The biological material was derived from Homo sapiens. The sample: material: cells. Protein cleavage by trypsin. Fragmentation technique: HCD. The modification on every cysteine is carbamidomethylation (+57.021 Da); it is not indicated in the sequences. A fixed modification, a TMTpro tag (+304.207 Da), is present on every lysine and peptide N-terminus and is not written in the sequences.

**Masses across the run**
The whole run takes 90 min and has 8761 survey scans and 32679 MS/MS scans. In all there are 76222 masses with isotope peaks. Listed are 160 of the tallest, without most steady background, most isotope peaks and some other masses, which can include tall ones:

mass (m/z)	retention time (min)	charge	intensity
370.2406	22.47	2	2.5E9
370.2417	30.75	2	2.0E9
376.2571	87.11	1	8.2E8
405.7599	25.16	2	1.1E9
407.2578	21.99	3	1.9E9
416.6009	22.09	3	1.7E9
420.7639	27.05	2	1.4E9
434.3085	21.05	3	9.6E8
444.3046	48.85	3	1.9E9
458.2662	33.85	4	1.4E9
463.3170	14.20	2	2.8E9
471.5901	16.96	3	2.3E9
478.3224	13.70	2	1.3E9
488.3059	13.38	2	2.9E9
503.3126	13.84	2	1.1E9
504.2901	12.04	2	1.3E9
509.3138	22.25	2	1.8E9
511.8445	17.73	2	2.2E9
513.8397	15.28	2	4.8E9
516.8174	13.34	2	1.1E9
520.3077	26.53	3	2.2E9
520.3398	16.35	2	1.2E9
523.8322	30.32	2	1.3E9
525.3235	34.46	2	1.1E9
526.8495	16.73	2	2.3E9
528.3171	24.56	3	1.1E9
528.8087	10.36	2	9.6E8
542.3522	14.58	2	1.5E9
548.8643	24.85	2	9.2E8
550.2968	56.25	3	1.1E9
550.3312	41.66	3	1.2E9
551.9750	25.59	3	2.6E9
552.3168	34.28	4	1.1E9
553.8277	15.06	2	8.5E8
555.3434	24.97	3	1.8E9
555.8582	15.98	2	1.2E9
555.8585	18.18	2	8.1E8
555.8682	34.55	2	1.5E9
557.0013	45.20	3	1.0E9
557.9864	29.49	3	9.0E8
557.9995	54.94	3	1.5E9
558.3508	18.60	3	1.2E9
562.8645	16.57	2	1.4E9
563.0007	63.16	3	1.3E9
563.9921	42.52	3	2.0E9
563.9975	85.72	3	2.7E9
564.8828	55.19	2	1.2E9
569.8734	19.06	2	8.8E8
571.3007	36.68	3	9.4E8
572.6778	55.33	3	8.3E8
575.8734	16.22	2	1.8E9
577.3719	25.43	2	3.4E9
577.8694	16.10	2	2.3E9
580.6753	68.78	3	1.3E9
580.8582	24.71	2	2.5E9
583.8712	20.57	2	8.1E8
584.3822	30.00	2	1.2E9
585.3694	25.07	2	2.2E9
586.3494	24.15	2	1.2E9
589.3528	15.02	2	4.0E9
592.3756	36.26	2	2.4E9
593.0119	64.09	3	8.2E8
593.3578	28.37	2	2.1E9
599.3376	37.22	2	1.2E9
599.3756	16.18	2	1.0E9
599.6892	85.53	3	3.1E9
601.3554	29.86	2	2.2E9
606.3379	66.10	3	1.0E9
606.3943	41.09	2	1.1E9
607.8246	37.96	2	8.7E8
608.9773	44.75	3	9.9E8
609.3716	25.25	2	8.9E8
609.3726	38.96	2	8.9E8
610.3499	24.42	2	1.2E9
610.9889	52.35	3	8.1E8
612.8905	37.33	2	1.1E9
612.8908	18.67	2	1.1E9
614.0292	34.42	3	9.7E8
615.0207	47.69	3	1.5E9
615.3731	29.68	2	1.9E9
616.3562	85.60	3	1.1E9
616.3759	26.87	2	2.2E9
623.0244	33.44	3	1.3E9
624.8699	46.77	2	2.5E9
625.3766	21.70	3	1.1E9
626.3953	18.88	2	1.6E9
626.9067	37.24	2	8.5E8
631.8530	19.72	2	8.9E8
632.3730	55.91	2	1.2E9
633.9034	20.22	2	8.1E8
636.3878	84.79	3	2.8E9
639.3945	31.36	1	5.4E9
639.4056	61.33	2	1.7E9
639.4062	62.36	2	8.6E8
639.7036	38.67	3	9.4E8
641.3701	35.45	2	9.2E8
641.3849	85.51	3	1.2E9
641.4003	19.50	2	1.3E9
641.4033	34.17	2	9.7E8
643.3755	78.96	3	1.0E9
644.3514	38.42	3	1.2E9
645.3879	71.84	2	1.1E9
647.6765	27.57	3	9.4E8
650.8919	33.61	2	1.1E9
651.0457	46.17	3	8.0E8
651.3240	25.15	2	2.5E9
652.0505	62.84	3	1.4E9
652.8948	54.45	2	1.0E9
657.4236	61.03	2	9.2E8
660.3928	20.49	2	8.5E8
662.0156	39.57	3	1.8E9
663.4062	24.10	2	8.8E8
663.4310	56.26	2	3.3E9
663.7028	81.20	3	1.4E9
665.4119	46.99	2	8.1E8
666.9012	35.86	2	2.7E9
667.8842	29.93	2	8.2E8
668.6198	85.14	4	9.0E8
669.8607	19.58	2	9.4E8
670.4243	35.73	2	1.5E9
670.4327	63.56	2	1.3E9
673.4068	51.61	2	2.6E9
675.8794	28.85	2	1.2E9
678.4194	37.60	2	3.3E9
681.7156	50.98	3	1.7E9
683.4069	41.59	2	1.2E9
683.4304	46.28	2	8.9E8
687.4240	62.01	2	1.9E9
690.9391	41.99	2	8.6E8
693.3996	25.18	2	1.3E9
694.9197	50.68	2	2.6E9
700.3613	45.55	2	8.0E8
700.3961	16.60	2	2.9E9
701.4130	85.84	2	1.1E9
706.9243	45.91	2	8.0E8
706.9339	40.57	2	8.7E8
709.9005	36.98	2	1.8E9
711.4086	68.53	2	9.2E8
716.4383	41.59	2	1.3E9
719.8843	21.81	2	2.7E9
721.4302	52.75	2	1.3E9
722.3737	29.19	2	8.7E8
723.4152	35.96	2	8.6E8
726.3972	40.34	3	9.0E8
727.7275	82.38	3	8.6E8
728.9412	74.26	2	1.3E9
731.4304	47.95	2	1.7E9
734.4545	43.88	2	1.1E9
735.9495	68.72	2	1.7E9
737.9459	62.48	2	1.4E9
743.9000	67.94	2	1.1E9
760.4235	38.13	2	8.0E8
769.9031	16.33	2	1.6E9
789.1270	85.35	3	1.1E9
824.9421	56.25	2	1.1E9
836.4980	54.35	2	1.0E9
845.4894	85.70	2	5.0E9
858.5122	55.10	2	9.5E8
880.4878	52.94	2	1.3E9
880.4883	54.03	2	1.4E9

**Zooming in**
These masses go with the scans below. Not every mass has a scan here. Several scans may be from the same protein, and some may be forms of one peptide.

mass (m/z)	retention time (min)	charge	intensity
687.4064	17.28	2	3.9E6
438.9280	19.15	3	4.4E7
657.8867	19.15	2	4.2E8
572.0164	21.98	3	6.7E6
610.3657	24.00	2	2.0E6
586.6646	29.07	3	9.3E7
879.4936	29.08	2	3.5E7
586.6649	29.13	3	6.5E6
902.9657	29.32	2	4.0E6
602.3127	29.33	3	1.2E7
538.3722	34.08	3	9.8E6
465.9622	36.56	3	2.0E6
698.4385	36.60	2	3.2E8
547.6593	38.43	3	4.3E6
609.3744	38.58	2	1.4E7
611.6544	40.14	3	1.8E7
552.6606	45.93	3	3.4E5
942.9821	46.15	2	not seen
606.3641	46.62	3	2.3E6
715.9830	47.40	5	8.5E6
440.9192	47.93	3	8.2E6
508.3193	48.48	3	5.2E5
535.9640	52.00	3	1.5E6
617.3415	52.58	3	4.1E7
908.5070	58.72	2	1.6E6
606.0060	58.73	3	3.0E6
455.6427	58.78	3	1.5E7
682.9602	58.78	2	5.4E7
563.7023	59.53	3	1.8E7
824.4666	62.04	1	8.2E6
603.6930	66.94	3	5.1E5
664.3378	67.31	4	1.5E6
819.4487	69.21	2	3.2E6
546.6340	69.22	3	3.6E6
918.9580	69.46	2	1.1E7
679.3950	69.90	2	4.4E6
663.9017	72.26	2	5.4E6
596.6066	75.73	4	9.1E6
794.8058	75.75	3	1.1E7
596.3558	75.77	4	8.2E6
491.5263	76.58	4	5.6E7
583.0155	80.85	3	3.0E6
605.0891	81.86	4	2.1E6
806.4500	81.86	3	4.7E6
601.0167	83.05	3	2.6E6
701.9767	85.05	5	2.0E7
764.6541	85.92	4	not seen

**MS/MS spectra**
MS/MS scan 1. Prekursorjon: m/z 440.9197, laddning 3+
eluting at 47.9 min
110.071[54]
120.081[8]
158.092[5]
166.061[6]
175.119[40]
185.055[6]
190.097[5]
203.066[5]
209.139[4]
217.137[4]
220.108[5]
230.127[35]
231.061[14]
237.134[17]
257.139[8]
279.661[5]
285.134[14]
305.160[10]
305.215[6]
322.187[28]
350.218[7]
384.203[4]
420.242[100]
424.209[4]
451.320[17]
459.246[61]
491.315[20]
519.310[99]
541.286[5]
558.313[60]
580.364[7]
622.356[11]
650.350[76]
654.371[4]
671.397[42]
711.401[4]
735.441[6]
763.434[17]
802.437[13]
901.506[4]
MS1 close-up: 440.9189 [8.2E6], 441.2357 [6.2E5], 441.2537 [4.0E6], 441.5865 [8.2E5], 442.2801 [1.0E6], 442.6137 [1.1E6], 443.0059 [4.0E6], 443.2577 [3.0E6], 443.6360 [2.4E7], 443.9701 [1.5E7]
Ion assignments:
175.119  y1
322.187  y2
459.246  y3
230.127  y3^2
558.313  y4
279.661  y4^2
671.397  y5
802.437  y6
901.506  y7
420.242  b1
519.310  b2
650.350  b3
763.434  b4
158.092  y1-17
305.160  y2-17
541.286  y4-17
654.371  y5-17
491.315  a2
622.356  a3
735.441  a4
209.139  int VH-28
237.134  int VH
257.139  int HF-28
285.134  int HF
350.218  int LVH
384.203  int VHF
110.071  H immonium
120.081  F immonium
305.215  tag ion
Peptide candidates: {"DVMLVHFR": "confident"}
Source protein: Ataxin-2-like protein (ATXN2L, Q8WWM7)

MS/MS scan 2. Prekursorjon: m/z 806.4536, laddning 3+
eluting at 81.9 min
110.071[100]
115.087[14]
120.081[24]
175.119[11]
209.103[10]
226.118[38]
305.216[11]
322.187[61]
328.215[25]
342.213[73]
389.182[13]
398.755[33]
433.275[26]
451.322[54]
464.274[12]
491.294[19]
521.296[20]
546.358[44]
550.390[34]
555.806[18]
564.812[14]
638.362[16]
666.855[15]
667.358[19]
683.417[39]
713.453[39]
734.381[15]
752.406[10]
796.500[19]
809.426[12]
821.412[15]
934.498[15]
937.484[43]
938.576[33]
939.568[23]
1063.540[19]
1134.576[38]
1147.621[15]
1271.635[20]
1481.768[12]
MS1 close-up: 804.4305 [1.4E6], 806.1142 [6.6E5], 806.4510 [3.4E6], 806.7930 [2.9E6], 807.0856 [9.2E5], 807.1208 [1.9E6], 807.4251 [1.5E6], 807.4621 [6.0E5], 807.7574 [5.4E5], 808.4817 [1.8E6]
Ion assignments:
451.322  y1
550.390  y2
713.453  y3
433.275  b1
546.358  b2
683.417  b3
342.213  b3^2
796.500  b4
398.755  b4^2
464.274  b5^2
521.296  b6^2
564.812  b7^2
666.855  b9^2
555.806  b7-18^2
226.118  int PQ
389.182  int PQY
110.071  H immonium
120.081  F immonium
305.216  tag ion
667.358  b9^2 13C
Peptide candidates: {"QIHLMNSFGFPQYVK": "fairly confident"}
Source protein: Origin recognition complex subunit 4 (ORC4, O43929)

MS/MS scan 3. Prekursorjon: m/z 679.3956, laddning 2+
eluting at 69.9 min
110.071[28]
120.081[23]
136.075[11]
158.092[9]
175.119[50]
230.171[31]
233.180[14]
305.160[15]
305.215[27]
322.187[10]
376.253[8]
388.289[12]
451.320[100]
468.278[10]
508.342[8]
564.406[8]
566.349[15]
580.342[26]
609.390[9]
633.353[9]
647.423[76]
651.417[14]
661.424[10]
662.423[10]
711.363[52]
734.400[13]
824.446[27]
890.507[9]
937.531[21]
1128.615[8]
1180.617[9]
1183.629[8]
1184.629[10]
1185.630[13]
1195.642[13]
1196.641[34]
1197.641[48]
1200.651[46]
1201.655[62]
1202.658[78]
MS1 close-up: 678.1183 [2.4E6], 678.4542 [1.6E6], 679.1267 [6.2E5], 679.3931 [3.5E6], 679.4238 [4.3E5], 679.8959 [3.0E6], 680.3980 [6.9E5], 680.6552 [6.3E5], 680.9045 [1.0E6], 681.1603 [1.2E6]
Ion assignments:
175.119  y1
322.187  y2
647.423  y5
890.507  y7
468.278  b1
711.363  b3
824.446  b4
937.531  b5
158.092  y1-17
305.160  y2-17
120.081  F immonium
136.075  Y immonium
305.215  tag ion
Peptide candidates: {"YQDILVFR": "confident"}
Source protein: Spermidine synthase (SRM, P19623)

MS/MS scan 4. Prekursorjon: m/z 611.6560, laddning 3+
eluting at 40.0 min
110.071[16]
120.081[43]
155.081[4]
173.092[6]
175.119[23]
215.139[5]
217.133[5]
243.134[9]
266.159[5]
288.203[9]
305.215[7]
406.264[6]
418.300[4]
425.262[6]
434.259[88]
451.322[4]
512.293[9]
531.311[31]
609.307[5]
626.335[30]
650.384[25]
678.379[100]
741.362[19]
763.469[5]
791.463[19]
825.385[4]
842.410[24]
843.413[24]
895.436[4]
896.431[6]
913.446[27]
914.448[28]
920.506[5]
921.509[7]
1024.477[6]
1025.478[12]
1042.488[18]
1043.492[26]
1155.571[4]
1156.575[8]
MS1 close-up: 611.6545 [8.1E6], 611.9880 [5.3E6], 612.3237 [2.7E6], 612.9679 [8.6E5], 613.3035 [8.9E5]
Ion assignments:
175.119  y1
288.203  y2
425.262  y3
512.293  y4
626.335  y5
741.362  y6
842.410  y7
913.446  y8
1042.488  y9
1155.571  y10
434.259  b1
531.311  b2
678.379  b3
791.463  b4
920.506  b5
609.307  y5-17
825.385  y7-17
895.436  y8-18
896.431  y8-17
1024.477  y9-18
406.264  a1
650.384  a3
763.469  a4
155.081  int AT-18
173.092  int AT
215.139  int LE-28
243.134  int LE
110.071  H immonium
120.081  F immonium
305.215  tag ion
843.413  y7 13C
914.448  y8 13C
Peptide candidates: {"EPFLEATDNSHLR": "confident"}
Source protein: Squalene monooxygenase (SQLE, Q14534)

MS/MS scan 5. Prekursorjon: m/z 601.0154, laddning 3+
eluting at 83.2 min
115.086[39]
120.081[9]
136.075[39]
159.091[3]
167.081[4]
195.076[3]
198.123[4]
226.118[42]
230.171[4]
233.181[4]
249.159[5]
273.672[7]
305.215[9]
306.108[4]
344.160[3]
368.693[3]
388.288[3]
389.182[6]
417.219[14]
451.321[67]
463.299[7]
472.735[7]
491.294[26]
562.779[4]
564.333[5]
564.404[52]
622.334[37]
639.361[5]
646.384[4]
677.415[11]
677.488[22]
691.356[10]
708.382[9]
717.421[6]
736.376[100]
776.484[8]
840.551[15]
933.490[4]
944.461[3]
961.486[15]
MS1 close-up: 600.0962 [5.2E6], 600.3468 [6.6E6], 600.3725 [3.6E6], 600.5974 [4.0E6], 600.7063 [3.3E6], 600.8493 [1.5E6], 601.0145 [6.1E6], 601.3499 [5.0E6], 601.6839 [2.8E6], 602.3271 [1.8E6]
Ion assignments:
451.321  y1
564.404  y2
677.488  y3
840.551  y4
491.294  b1
622.334  b2
736.376  b3
961.486  b5
944.461  b5-17
463.299  a1
708.382  a3
933.490  a5
198.123  int PQ-28
226.118  int PQ
389.182  int PQY
136.075  Y immonium
159.091  W immonium
305.215  tag ion
Peptide candidates: {"WMNPQYLIK": "confident"}
Source protein: Calpain-2 catalytic subunit (CAPN2, P17655)

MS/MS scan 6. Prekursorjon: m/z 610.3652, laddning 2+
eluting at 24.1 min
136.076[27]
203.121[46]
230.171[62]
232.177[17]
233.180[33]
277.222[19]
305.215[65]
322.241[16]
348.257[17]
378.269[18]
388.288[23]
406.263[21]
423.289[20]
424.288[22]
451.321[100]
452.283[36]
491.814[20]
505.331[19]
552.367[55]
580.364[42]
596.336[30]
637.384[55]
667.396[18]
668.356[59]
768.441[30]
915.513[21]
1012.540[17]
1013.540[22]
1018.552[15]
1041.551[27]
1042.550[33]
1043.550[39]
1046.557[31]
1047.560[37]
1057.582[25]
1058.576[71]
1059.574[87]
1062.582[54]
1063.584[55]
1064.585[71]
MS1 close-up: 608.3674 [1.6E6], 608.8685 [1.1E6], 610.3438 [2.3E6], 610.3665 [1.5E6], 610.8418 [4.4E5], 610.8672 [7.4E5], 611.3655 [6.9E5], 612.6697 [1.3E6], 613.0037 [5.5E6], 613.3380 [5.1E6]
Ion assignments: nothing assigned
Peptide candidates: unassigned

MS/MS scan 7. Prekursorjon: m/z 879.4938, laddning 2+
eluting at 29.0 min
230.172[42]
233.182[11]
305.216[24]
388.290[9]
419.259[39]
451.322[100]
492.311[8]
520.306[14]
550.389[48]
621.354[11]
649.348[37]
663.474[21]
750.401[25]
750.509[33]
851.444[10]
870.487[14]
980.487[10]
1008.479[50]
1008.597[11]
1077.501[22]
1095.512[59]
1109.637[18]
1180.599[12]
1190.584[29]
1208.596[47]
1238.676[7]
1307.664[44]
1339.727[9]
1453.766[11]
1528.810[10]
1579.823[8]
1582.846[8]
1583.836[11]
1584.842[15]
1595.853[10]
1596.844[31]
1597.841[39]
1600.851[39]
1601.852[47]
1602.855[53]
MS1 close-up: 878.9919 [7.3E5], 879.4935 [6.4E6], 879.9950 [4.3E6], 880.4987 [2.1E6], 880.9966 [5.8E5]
Ion assignments:
451.322  y1
550.389  y2
663.474  y3
750.509  y4
1008.597  y6
1109.637  y7
1238.676  y8
1339.727  y9
419.259  b1
520.306  b2
649.348  b3
750.401  b4
1008.479  b6
1095.512  b7
1208.596  b8
1307.664  b9
1077.501  b7-18
1190.584  b8-18
492.311  a2
621.354  a3
980.487  a6
1180.599  a8
870.487  parent-18^2
305.216  tag ion
Peptide candidates: {"NTETEESLVK": "confident"}
Source protein: Isoform 2 of Guanylate kinase (GUK1, Q16774-2) (or a close relative)

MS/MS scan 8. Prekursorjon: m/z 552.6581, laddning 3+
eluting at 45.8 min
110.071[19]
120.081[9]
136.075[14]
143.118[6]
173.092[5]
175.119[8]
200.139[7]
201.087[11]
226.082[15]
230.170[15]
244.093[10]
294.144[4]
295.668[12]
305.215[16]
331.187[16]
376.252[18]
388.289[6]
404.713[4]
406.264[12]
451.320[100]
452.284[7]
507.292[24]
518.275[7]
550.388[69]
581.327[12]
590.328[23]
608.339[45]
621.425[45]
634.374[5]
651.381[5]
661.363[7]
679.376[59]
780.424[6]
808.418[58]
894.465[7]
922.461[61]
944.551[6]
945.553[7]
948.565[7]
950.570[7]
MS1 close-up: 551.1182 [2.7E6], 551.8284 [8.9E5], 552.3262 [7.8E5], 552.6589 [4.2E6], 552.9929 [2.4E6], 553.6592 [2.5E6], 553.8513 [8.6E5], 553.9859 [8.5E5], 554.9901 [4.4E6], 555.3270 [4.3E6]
Ion assignments:
451.320  y1
550.388  y2
621.425  y3
376.252  b1
507.292  b2
608.339  b3
679.376  b4
808.418  b5
922.461  b6
590.328  b3-18
661.363  b4-18
651.381  a4
780.424  a5
894.465  a6
173.092  int TA
201.087  int AE
226.082  int EN-18
244.093  int EN
305.215  tag ion
Peptide candidates: {"AMTAENLAVK": "confident"}
Source protein: 3-ketoacyl-CoA thiolase, mitochondrial (ACAA2, P42765)

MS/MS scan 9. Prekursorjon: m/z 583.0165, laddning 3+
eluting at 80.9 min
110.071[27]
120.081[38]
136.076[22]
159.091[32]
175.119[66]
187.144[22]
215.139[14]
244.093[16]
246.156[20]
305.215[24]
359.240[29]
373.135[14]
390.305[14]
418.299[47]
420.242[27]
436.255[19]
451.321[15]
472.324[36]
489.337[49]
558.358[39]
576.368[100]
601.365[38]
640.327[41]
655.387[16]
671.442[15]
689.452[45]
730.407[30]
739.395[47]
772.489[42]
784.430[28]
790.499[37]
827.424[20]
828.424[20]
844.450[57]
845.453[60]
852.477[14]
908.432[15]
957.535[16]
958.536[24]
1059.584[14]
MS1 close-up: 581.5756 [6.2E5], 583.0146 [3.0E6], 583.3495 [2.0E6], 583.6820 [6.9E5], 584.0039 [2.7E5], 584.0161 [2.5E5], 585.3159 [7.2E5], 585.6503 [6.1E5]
Ion assignments:
175.119  y1
246.156  y2
359.240  y3
472.324  y4
601.365  y5
730.407  y6
844.450  y7
957.535  y8
418.299  b1
489.337  b2
576.368  b3
689.452  b4
790.499  b5
827.424  y7-17
558.358  b3-18
671.442  b4-18
772.489  b5-18
390.305  a1
187.144  int LT-28
215.139  int LT
244.093  int NE
373.135  int NEE
305.215  tag ion
828.424  y7-17 13C
845.453  y7 13C
Peptide candidates: {"IASLTLNEEILAR": "confident"}
Source protein: Calpain-2 catalytic subunit (CAPN2, P17655)

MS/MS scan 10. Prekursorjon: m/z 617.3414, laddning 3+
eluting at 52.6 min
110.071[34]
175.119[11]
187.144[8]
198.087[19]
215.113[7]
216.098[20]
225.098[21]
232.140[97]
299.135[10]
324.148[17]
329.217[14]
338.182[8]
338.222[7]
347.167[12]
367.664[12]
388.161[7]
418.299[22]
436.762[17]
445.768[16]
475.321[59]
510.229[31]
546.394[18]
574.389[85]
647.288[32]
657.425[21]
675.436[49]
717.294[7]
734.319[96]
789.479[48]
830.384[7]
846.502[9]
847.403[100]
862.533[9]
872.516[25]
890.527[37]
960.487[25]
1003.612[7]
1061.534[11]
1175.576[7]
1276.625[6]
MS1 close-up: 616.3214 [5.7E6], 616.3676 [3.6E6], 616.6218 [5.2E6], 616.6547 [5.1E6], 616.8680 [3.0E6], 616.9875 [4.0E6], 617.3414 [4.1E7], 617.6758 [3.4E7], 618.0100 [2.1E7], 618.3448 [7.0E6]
Ion assignments:
175.119  y1
232.140  y2
347.167  y3
510.229  y4
647.288  y5
324.148  y5^2
734.319  y6
367.664  y6^2
847.403  y7
960.487  y8
1061.534  y9
1175.576  y10
1276.625  y11
418.299  b1
475.321  b2
574.389  b3
675.436  b4
789.479  b5
890.527  b6
1003.612  b7
215.113  y2-17
717.294  y6-17
830.384  y7-17
657.425  b4-18
872.516  b6-18
546.394  a3
862.533  a6
198.087  int TN-18
216.098  int TN
225.098  int SH
338.182  int ISH
388.161  int SHY
110.071  H immonium
Peptide candidates: {"LGVTNTIISHYDGR": "confident"}
Source protein: 28S rRNA (cytosine(4447)-C(5))-methyltransferase (NOP2, P46087)

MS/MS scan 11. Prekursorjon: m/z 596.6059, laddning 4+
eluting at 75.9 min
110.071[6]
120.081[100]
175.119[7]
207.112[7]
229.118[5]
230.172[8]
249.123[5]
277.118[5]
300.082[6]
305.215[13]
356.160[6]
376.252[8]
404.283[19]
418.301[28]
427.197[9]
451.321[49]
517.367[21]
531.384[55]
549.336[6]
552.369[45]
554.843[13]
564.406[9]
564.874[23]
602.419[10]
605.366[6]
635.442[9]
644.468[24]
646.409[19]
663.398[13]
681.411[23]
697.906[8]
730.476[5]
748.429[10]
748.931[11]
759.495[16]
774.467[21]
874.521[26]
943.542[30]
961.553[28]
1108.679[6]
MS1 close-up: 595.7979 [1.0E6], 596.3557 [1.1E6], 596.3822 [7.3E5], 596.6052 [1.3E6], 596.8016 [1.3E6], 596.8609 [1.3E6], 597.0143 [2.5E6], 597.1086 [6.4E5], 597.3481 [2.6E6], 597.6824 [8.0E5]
Ion assignments:
175.119  y1
1108.679  y7
554.843  y7^2
605.366  y8^2
697.906  y10^2
748.429  y11^2
404.283  b1
517.367  b2
646.409  b3
774.467  b4
120.081  F immonium
305.215  tag ion
748.931  y11^2 13C
Peptide candidates: {"VLEQLTGQTPVFSKAR isolated at M+1": "confident"}
Source protein: Large ribosomal subunit protein uL5 (RPL11, P62913)

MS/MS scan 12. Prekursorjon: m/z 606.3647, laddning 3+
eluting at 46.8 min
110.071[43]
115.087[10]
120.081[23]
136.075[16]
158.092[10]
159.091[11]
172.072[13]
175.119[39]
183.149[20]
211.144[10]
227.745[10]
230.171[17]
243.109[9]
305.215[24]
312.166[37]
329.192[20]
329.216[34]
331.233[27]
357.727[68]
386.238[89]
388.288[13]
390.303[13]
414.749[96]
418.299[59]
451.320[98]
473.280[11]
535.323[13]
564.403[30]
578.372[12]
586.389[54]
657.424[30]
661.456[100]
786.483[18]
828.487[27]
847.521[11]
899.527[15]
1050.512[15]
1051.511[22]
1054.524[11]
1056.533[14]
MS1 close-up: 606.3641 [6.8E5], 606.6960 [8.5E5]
Ion assignments:
451.320  y1
564.403  y2
661.456  y3
331.233  y3^2
847.521  y5
418.299  b1
586.389  b3
657.424  b4
828.487  b7
899.527  b8
390.303  a1
172.072  int GGG
243.109  int AGGG
305.215  tag ion
Peptide candidates: {"LPAAGGGAAGEPLK": "confident"}
Source protein: E3 ubiquitin-protein ligase TRIM71 (TRIM71, Q2Q1W2)

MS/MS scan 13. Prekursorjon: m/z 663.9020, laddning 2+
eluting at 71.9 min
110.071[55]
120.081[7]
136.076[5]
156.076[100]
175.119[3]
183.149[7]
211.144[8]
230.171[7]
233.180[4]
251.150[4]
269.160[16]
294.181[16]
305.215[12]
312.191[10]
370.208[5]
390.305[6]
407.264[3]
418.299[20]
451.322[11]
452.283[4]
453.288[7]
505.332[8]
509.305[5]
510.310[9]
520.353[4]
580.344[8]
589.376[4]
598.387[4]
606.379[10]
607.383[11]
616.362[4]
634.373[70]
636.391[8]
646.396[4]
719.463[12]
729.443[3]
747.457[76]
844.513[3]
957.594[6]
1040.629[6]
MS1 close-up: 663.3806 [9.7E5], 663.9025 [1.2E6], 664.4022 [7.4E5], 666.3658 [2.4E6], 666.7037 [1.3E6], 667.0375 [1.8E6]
Ion assignments:
156.076  y1
269.160  y2
370.208  y3
580.344  y5
418.299  b1
505.332  b2
634.373  b3
747.457  b4
844.513  b5
957.594  b6
251.150  y2-18
616.362  b3-18
729.443  b4-18
1040.629  b7-18
390.305  a1
606.379  a3
719.463  a4
183.149  int IP-28
211.144  int IP
294.181  int PLT-18
312.191  int PLT
110.071  H immonium
305.215  tag ion
Peptide candidates: {"LSEIPLTLH": "confident"}
Source protein: Tyrosine-protein kinase BAZ1B (BAZ1B, Q9UIG0)

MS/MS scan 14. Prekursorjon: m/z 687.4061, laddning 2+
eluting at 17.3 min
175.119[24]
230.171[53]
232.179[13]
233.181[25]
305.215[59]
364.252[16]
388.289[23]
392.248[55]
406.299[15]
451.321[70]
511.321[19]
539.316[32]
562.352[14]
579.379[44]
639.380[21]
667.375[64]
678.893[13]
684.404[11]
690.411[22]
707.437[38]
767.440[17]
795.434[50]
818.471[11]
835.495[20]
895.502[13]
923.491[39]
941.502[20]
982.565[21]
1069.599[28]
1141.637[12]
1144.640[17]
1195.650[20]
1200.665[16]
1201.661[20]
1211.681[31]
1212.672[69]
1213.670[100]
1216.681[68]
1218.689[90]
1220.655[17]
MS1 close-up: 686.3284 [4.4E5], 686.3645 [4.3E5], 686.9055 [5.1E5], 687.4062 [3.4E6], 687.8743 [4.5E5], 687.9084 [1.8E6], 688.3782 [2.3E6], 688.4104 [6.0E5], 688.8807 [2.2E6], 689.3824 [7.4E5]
Ion assignments:
451.321  y1
707.437  y4
835.495  y5
982.565  y6
392.248  b1
539.316  b2
667.375  b3
923.491  b6
690.411  y4-17
818.471  y5-17
364.252  a1
511.321  a2
639.380  a3
895.502  a6
678.893  parent-17^2
305.215  tag ion
Peptide candidates: {"SFQNAAK": "tentative"}
Source protein: Ankyrin repeat and death domain-containing protein 1B (ANKDD1B, A6NHY2), if the peptide is right

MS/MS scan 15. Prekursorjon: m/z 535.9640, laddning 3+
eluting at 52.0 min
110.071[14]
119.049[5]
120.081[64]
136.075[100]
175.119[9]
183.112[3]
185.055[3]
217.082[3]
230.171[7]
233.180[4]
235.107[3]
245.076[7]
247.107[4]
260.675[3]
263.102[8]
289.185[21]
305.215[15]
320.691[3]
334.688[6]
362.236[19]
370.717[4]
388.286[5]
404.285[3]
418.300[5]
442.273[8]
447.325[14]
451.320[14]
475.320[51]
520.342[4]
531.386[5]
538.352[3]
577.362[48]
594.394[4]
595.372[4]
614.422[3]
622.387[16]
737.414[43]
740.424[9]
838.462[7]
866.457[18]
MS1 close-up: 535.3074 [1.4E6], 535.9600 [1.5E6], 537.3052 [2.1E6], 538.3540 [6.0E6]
Ion assignments: nothing assigned
Peptide candidates: unknown

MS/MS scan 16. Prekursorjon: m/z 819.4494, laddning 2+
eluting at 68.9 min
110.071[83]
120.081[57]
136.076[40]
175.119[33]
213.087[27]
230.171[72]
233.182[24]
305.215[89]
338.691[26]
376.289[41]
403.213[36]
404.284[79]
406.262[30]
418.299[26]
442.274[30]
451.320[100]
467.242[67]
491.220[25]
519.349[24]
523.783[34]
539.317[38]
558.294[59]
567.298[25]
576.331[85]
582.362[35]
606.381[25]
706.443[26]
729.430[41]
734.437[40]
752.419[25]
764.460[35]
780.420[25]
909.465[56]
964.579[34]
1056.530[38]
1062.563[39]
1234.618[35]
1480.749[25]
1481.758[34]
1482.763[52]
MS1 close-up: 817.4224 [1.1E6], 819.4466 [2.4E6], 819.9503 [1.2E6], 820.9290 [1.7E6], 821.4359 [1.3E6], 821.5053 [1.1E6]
Ion assignments:
451.320  y1
582.362  y2
729.430  y3
1062.563  y6
1234.618  y8
404.284  b1
576.331  b3
780.420  b5
909.465  b6
1056.530  b7
376.289  a1
120.081  F immonium
305.215  tag ion
Peptide candidates: {"VGDGFEFMK": "confident"}
Source protein: Spermidine synthase (SRM, P19623)

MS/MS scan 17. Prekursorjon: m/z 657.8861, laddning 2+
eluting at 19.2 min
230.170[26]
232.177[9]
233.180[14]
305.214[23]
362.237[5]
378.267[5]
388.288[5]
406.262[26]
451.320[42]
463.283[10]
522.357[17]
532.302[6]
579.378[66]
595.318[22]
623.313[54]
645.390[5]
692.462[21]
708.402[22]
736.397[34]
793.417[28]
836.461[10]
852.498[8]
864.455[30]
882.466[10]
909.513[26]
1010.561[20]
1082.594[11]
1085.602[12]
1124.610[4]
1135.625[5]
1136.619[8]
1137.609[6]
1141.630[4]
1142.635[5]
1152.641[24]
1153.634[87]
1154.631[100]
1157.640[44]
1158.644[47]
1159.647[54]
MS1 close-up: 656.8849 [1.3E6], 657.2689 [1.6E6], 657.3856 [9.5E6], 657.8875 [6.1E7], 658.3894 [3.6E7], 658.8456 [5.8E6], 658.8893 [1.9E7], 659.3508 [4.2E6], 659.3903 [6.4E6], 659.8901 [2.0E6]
Ion assignments:
451.320  y1
522.357  y2
579.378  y3
692.462  y4
852.498  y5
909.513  y6
406.262  b1
463.283  b2
623.313  b3
736.397  b4
793.417  b5
864.455  b6
378.267  a1
595.318  a3
708.402  a4
836.461  a6
305.214  tag ion
Peptide candidates: {"TGCIGAK": "confident"}
Source protein: Large ribosomal subunit protein uL5 (RPL11, P62913)

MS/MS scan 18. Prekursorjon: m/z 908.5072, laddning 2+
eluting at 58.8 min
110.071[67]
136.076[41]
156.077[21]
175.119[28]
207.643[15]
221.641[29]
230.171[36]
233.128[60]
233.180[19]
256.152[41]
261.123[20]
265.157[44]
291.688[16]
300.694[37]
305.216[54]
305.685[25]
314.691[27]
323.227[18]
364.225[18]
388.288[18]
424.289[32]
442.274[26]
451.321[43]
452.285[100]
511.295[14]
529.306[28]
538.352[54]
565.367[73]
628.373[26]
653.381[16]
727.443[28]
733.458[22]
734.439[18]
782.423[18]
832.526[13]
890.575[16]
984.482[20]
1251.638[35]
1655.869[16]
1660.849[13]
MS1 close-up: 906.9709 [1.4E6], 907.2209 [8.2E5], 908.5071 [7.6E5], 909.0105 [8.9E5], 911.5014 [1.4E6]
Ion assignments:
451.321  y1
538.352  y2
653.381  y3
782.423  y4
984.482  y6
1251.638  y9
452.285  b1
565.367  b2
733.458  b4
832.526  b5
424.289  a1
305.216  tag ion
Peptide candidates: {"FLPAVSDEN[+0.9840]SK": "confident"}
Source protein: 28S rRNA (cytosine(4447)-C(5))-methyltransferase (NOP2, P46087)

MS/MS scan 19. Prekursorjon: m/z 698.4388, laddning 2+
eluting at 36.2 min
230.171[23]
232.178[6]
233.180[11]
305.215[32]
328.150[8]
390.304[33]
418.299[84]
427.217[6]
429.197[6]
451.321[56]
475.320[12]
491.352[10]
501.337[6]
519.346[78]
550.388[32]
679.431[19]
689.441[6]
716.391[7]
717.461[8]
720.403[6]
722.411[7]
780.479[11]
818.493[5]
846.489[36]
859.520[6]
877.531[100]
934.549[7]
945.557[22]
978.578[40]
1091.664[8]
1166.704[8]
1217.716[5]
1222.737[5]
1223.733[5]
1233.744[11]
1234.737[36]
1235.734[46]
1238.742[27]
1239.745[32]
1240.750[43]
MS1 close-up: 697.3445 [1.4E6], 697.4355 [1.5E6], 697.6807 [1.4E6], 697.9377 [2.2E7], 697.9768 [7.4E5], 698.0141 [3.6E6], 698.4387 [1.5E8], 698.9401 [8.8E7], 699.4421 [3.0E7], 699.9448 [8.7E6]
Ion assignments:
451.321  y1
550.388  y2
679.431  y3
780.479  y4
877.531  y5
978.578  y6
418.299  b1
519.346  b2
846.489  b5
945.557  b6
859.520  y5-18
501.337  b2-18
390.304  a1
491.352  a2
818.493  a5
328.150  int PTE
427.217  int PTEV
429.197  int TPTE
305.215  tag ion
Peptide candidates: {"LTPTEVK": "confident"}
Source protein: Proteasome subunit alpha type-2 (PSMA2, P25787)

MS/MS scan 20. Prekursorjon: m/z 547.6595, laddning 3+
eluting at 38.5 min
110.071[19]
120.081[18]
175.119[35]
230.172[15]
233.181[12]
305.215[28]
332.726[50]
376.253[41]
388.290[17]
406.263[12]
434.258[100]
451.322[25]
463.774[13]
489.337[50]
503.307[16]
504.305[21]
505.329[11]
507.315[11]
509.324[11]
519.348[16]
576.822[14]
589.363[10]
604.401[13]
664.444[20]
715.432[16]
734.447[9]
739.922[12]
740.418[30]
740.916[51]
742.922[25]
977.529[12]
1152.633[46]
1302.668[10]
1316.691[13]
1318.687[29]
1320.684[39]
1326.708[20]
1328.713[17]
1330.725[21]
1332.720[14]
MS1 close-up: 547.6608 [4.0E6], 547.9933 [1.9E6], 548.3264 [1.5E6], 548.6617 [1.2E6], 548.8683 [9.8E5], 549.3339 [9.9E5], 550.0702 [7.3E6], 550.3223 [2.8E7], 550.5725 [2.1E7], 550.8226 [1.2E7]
Ion assignments:
175.119  y1
664.444  y3
332.726  y3^2
463.774  y5^2
1152.633  y7
576.822  y7^2
376.253  b1
489.337  b2
715.432  b4
977.529  b6
120.081  F immonium
305.215  tag ion
Peptide candidates: {"ALPEFDGKR": "confident"}
Source protein: Endoplasmin (HSP90B1, P14625) (or a close relative)

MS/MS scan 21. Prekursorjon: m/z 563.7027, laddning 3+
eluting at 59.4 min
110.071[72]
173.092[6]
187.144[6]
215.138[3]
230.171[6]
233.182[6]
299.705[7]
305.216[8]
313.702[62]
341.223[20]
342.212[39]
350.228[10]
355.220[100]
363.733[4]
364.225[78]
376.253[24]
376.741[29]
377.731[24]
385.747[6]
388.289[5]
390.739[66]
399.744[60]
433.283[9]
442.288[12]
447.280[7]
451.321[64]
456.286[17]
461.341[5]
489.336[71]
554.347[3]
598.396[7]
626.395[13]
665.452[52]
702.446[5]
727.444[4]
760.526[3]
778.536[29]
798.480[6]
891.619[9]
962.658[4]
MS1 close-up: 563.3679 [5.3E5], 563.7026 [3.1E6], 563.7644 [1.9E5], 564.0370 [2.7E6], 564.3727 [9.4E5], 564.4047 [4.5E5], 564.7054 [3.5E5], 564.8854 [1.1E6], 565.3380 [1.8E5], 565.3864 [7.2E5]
Ion assignments:
451.321  y1
665.452  y3
778.536  y4
891.619  y5
962.658  y6
376.253  b1
489.336  b2
626.395  b3
313.702  b3^2
727.444  b4
364.225  b4^2
798.480  b5
399.744  b5^2
456.286  b6^2
760.526  y4-18
355.220  b4-18^2
390.739  b5-18^2
447.280  b6-18^2
554.347  b8-18^2
461.341  a2
598.396  a3
173.092  int TA
187.144  int LT-28
215.138  int LT
110.071  H immonium
305.216  tag ion
Peptide candidates: {"AIHTAILTLK": "confident"}
Source protein: Proteasome subunit alpha type-2 (PSMA2, P25787)

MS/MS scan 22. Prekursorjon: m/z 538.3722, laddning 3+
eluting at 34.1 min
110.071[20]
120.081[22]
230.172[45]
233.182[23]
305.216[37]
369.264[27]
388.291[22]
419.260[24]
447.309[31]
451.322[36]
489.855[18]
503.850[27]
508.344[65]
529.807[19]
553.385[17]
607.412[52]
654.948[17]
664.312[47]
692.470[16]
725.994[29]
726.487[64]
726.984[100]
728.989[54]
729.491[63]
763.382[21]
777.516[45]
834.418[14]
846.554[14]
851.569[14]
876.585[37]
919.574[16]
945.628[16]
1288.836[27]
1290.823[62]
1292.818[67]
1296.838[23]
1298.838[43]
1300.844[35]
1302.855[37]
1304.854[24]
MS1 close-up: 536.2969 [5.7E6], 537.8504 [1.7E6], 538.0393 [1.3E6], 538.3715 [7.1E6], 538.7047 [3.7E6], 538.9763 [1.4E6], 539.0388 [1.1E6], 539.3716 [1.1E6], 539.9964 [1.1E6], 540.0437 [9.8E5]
Ion assignments:
451.322  y1
508.344  y2
607.412  y3
777.516  y5
876.585  y6
369.264  b1^2
447.309  b3^2
503.850  b4^2
553.385  b5^2
305.216  tag ion
Peptide candidates: {"KVGIVGK": "confident"}
Source protein: Large ribosomal subunit protein eL43 (RPL37A, P61513)

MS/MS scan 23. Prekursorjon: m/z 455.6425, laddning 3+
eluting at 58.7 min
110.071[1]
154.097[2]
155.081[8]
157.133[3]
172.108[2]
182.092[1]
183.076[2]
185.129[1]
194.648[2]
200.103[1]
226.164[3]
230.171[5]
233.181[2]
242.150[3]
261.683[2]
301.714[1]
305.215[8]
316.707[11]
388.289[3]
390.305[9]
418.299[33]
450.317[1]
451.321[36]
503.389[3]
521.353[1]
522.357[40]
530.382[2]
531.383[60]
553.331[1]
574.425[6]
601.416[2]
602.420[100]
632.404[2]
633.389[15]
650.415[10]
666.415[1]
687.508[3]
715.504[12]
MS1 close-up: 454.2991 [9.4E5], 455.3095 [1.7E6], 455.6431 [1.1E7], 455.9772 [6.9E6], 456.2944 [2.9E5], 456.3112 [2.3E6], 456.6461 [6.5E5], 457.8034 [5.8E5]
Ion assignments:
451.321  y1
226.164  y1^2
522.357  y2
261.683  y2^2
650.415  y3
418.299  b1
531.383  b2
602.420  b3
715.504  b4
632.404  y3-18
633.389  y3-17
390.305  a1
503.389  a2
574.425  a3
687.508  a4
157.133  int LA-28
172.108  int QA-28
185.129  int LA
200.103  int QA
242.150  int IQ
305.215  tag ion
Peptide candidates: {"LLAIQAK": "confident"}
Source protein: Tyrosine-protein kinase BAZ1B (BAZ1B, Q9UIG0)

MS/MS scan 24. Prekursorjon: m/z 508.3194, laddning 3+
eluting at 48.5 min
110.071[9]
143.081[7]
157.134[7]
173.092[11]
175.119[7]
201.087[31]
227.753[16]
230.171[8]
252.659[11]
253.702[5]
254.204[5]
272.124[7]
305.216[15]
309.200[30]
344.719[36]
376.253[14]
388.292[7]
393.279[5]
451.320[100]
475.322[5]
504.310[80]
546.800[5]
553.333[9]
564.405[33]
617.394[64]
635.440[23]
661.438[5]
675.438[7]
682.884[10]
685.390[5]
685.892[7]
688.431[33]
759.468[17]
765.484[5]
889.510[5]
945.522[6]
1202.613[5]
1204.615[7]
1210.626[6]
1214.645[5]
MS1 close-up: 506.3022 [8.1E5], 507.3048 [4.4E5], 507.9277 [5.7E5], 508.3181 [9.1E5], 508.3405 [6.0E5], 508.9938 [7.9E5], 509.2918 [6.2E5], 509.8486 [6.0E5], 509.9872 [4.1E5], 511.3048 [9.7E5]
Ion assignments:
451.320  y1
564.405  y2
635.440  y3
376.253  b1
504.310  b2
617.394  b3
688.431  b4
759.468  b5
143.081  int AA
173.092  int AE-28
201.087  int AE
272.124  int AAE
305.216  tag ion
Peptide candidates: {"AQLAAEALK": "confident"}
Source protein: Protein FAM193B (FAM193B, Q96PV7)

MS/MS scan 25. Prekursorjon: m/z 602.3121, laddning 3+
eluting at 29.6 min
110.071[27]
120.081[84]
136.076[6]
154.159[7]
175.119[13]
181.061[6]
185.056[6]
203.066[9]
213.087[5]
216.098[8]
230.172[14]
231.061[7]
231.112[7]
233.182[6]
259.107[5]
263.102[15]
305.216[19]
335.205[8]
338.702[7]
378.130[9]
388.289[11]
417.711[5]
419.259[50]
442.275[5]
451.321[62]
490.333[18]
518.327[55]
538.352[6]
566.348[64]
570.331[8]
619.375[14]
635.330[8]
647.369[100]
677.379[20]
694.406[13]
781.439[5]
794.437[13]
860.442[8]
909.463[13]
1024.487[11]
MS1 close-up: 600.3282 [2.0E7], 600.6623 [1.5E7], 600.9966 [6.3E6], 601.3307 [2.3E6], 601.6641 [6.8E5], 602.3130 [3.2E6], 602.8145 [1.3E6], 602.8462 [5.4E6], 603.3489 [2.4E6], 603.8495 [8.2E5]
Ion assignments:
451.321  y1
566.348  y2
694.406  y3
781.439  y4
419.259  b1
518.327  b2
647.369  b3
794.437  b4
909.463  b5
1024.487  b6
677.379  y3-17
338.702  y3-18^2
490.333  a2
619.375  a3
185.056  int DS-18
203.066  int DS
216.098  int SQ
231.061  int DD
263.102  int FD
378.130  int FDD
120.081  F immonium
305.216  tag ion
Peptide candidates: {"NVEFDDSQDK": "confident"}
Source protein: Carbonic anhydrase 2 (CA2, P00918)

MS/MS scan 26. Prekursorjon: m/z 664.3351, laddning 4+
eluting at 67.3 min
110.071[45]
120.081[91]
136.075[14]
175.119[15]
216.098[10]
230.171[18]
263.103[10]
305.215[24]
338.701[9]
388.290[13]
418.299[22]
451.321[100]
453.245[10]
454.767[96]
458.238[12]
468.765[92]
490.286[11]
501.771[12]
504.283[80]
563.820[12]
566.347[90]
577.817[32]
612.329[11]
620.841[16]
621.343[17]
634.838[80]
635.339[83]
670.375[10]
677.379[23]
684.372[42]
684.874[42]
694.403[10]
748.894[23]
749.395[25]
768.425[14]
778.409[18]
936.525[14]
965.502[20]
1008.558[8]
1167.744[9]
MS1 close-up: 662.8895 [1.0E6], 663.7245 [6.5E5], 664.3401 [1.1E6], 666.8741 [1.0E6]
Ion assignments:
451.321  y1
566.347  y2
694.403  y3
418.299  b1
936.525  b6
468.765  b6^2
504.283  b7^2
577.817  b8^2
634.838  b9^2
684.372  b10^2
748.894  b11^2
677.379  y3-17
338.701  y3-18^2
216.098  int SQ
263.103  int FD
110.071  H immonium
120.081  F immonium
305.215  tag ion
635.339  b9^2 13C
684.874  b10^2 13C
749.395  b11^2 13C
Peptide candidates: {"ILN[-17.0265]NGHAFNVEFDDSQDK": "doubtful", "ILNN[-17.0265]GHAFNVEFDDSQDK": "doubtful"}
Source protein: Carbonic anhydrase 2 (CA2, P00918), if the peptide is right

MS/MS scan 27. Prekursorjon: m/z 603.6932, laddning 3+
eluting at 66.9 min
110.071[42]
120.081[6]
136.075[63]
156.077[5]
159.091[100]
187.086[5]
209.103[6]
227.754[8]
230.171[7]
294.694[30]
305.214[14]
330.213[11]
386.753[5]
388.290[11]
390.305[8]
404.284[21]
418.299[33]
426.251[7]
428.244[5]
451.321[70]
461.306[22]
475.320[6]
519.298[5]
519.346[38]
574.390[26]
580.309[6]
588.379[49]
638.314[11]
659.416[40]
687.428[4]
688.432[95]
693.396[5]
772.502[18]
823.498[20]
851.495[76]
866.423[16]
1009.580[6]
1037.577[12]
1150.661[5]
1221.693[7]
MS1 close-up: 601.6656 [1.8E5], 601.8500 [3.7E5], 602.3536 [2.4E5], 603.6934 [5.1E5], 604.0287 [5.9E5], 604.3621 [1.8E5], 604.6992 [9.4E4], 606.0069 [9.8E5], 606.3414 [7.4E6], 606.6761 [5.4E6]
Ion assignments:
451.321  y1
588.379  y2
294.694  y2^2
659.416  y3
330.213  y3^2
772.502  y4
386.753  y4^2
404.284  b1
461.306  b2
574.390  b3
688.432  b4
851.495  b5
1037.577  b6
1150.661  b7
1221.693  b8
823.498  a5
1009.580  a6
209.103  int AH
110.071  H immonium
136.075  Y immonium
159.091  W immonium
305.214  tag ion
Peptide candidates: {"VGINYWLAHK": "confident"}
Source protein: Alpha-lactalbumin (LALBA, P00711, Bos taurus), a common contaminant

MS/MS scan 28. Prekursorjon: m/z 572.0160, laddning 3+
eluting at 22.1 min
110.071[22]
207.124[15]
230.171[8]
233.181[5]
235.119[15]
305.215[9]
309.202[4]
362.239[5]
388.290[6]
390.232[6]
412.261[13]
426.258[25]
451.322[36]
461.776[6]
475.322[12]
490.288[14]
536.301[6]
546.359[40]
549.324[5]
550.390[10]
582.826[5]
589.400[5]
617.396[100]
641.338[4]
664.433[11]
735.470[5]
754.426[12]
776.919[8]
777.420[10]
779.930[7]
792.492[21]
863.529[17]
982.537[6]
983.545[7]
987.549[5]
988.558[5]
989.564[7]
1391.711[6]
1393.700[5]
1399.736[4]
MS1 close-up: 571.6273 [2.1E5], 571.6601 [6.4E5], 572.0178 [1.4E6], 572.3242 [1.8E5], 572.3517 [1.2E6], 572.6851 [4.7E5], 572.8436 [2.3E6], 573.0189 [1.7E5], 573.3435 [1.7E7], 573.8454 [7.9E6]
Ion assignments:
451.322  y1
550.390  y2
664.433  y3
735.470  y4
792.492  y5
863.529  y6
549.324  y8^2
390.232  y9^3
362.239  b1
475.322  b2
546.359  b3
617.396  b4
426.258  b6^2
461.776  b7^2
490.288  b8^2
582.826  b10^2
589.400  a4
207.124  int PH-28
235.119  int PH
110.071  H immonium
305.215  tag ion
Peptide candidates: {"GIAAPHAGANVK": "confident"}
Source protein: Zinc finger C2HC domain-containing protein 1A (ZC2HC1A, Q96GY0)

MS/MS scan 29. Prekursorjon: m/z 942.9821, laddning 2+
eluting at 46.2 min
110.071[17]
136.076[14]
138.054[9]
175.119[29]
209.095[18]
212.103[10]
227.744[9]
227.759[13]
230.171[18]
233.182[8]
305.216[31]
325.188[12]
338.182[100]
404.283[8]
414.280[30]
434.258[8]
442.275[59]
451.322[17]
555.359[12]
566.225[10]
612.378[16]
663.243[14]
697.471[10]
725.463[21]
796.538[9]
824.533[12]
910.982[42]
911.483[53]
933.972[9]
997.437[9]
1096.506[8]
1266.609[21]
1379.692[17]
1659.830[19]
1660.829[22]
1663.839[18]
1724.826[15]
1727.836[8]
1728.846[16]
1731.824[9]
Ion assignments:
175.119  y1
338.182  y2
442.275  b1
555.359  b2
612.378  b3
725.463  b4
824.533  b5
997.437  y9-64
1096.506  y10-64
1266.609  y12-64
1379.692  y13-64
414.280  a1
697.471  a4
796.538  a5
910.982  parent-64^2
933.972  parent-18^2
110.071  H immonium
136.076  Y immonium
305.216  tag ion
911.483  parent-64^2 13C
Peptide candidates: {"HIGLVYSGM[+15.9949]GPDYR": "confident"}
Source protein: Proteasome subunit alpha type-2 (PSMA2, P25787)

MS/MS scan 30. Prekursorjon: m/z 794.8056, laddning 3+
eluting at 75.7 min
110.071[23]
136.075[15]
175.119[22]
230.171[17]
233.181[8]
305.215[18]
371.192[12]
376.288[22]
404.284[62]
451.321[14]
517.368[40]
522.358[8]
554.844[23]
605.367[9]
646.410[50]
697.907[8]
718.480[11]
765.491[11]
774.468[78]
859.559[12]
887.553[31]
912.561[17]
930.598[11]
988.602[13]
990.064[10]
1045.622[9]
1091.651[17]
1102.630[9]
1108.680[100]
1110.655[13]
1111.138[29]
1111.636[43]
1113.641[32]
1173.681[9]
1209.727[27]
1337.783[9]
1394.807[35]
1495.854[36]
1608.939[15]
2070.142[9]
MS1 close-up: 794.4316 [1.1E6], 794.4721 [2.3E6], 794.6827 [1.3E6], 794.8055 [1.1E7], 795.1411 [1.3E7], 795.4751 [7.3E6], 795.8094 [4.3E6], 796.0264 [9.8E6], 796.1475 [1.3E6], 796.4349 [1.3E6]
Ion assignments:
175.119  y1
765.491  y4
912.561  y5
1108.680  y7
554.844  y7^2
1209.727  y8
605.367  y8^2
1337.783  y9
1394.807  y10
697.907  y10^2
1495.854  y11
1608.939  y12
990.064  y15^2
404.284  b1
517.368  b2
646.410  b3
774.468  b4
887.553  b5
988.602  b6
1045.622  b7
1173.681  b8
1091.651  y7-17
376.288  a1
859.559  a5
371.192  int LEQ
305.215  tag ion
Peptide candidates: {"VLEQLTGQTPVFSKAR": "confident"}
Source protein: Large ribosomal subunit protein uL5 (RPL11, P62913)

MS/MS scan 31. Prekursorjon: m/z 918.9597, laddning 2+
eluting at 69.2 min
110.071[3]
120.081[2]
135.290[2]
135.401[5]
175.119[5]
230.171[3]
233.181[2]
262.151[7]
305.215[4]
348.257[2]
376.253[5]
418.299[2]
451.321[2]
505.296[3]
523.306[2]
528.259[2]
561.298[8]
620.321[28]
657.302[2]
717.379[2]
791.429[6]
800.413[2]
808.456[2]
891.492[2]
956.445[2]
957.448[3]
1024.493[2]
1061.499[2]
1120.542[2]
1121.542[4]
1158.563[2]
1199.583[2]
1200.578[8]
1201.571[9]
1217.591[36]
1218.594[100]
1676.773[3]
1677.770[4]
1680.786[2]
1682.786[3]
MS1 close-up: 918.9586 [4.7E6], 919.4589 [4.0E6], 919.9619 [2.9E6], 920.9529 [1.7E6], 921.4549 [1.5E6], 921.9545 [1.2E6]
Ion assignments:
175.119  y1
262.151  y2
561.298  y5
1120.542  y9
1217.591  y10
376.253  b1
505.296  b2
620.321  b3
717.379  b4
1199.583  y10-18
1200.578  y10-17
348.257  a1
528.259  int PPWF
657.302  int PPWFE
120.081  F immonium
305.215  tag ion
1201.571  y10-17 13C
Peptide candidates: {"AEDPPWFEGLESR": "confident"}
Source protein: DNA fragmentation factor subunit beta (DFFB, O76075)

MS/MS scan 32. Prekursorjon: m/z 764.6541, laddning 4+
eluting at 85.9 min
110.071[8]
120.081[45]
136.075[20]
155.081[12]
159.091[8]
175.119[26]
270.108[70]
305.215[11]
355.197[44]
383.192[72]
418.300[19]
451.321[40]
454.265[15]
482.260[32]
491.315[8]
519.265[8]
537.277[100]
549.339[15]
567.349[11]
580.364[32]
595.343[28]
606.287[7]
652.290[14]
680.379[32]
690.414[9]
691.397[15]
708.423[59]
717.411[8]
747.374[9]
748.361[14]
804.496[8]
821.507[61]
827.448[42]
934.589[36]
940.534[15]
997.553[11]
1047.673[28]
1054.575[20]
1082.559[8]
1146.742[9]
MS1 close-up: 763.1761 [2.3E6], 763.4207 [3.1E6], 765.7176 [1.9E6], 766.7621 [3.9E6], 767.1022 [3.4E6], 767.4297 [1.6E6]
Ion assignments:
175.119  y1
1082.559  y10
491.315  b2
717.411  b4
136.075  Y immonium
305.215  tag ion
Peptide candidates: {"VSPETVDSVIMGNVLQSSSDAIYLAR": "tentative", "GSSGENNNPGSPTVSNFRQLQEK": "doubtful"}
Source protein: 3-ketoacyl-CoA thiolase, mitochondrial (ACAA2, P42765), if the peptide is right

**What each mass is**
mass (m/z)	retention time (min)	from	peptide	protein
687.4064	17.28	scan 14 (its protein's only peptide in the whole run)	SFQNAAK (only a guess)	ANKDD1B, if the peptide is right (rests on one peptide)
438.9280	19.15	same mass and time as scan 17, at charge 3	TGCIGAK	RPL11
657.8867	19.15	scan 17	TGCIGAK	RPL11
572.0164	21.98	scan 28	GIAAPHAGANVK	ZC2HC1A
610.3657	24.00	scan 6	no label	-
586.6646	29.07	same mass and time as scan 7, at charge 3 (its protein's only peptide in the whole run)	NTETEESLVK	GUK1 (or a close relative) (rests on one peptide)
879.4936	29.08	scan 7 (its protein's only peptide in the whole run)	NTETEESLVK	GUK1 (or a close relative) (rests on one peptide)
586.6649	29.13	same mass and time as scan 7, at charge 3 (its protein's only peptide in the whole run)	NTETEESLVK	GUK1 (or a close relative) (rests on one peptide)
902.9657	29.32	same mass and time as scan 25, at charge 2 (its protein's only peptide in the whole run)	NVEFDDSQDK	CA2 (rests on one peptide)
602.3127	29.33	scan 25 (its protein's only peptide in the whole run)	NVEFDDSQDK	CA2 (rests on one peptide)
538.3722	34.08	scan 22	KVGIVGK	RPL37A
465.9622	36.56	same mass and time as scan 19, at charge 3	LTPTEVK	PSMA2
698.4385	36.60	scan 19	LTPTEVK	PSMA2
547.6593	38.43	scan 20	ALPEFDGKR	HSP90B1 (or a close relative)
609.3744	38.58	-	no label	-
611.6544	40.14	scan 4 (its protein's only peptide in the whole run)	EPFLEATDNSHLR	SQLE (rests on one peptide)
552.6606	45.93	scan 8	AMTAENLAVK	ACAA2
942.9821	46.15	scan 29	HIGLVYSGM[+15.9949]GPDYR	PSMA2
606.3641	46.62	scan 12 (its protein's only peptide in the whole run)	LPAAGGGAAGEPLK	TRIM71 (rests on one peptide)
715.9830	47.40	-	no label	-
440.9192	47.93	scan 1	DVMLVHFR	ATXN2L
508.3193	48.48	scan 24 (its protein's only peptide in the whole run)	AQLAAEALK	FAM193B (rests on one peptide)
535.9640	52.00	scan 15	no label	-
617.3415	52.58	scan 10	LGVTNTIISHYDGR	NOP2
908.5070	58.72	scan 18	FLPAVSDEN[+0.9840]SK	NOP2
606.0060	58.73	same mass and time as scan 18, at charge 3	FLPAVSDEN[+0.9840]SK	NOP2
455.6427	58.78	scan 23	LLAIQAK	BAZ1B
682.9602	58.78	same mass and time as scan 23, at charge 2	LLAIQAK	BAZ1B
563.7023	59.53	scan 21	AIHTAILTLK	PSMA2
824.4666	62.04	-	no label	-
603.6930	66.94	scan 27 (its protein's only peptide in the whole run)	VGINYWLAHK	LALBA of Bos taurus, a contaminant (rests on one peptide)
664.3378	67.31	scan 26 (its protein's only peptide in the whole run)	ILN[-17.0265]NGHAFNVEFDDSQDK (only a guess)	CA2, if the peptide is right (rests on one peptide)
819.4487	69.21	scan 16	VGDGFEFMK	SRM
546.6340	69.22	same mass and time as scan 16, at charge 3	VGDGFEFMK	SRM
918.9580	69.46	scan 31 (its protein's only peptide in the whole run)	AEDPPWFEGLESR	DFFB (rests on one peptide)
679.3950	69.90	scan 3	YQDILVFR	SRM
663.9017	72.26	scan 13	LSEIPLTLH	BAZ1B
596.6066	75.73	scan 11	VLEQLTGQTPVFSKAR isolated at M+1	RPL11
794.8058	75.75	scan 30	VLEQLTGQTPVFSKAR	RPL11
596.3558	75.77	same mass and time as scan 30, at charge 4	VLEQLTGQTPVFSKAR	RPL11
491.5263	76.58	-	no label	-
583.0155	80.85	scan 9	IASLTLNEEILAR	CAPN2
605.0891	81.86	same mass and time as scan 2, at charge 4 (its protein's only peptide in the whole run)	QIHLMNSFGFPQYVK	ORC4 (rests on one peptide)
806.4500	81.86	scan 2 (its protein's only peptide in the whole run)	QIHLMNSFGFPQYVK	ORC4 (rests on one peptide)
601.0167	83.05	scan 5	WMNPQYLIK	CAPN2
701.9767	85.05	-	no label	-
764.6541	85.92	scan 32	VSPETVDSVIMGNVLQSSSDAIYLAR (only a guess)	ACAA2, if the peptide is right

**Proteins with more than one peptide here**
- Scans 3 and 16: 2 peptides of Spermidine synthase (SRM, P19623). These scans cover residues 48-55 and 153-161 of its 302 residues.
- Scans 5 and 9: 2 peptides of Calpain-2 catalytic subunit (CAPN2, P17655). These scans cover residues 111-123 and 382-390 of its 700 residues.
- Scans 10 and 18: 2 peptides of 28S rRNA (cytosine(4447)-C(5))-methyltransferase (NOP2, P46087). These scans cover residues 31-41 and 432-445 of its 812 residues.
- Scans 11, 17 and 30: 2 peptides of Large ribosomal subunit protein uL5 (RPL11, P62913). These scans cover residues 39-54 and 148-154 of its 178 residues.
- Scans 13 and 23: 2 peptides of Tyrosine-protein kinase BAZ1B (BAZ1B, Q9UIG0). These scans cover residues 678-686 and 847-853 of its 1483 residues.
- Scans 19, 21 and 29: 3 peptides of Proteasome subunit alpha type-2 (PSMA2, P25787). These scans cover residues 71-84, 187-196 and 221-227 of its 234 residues.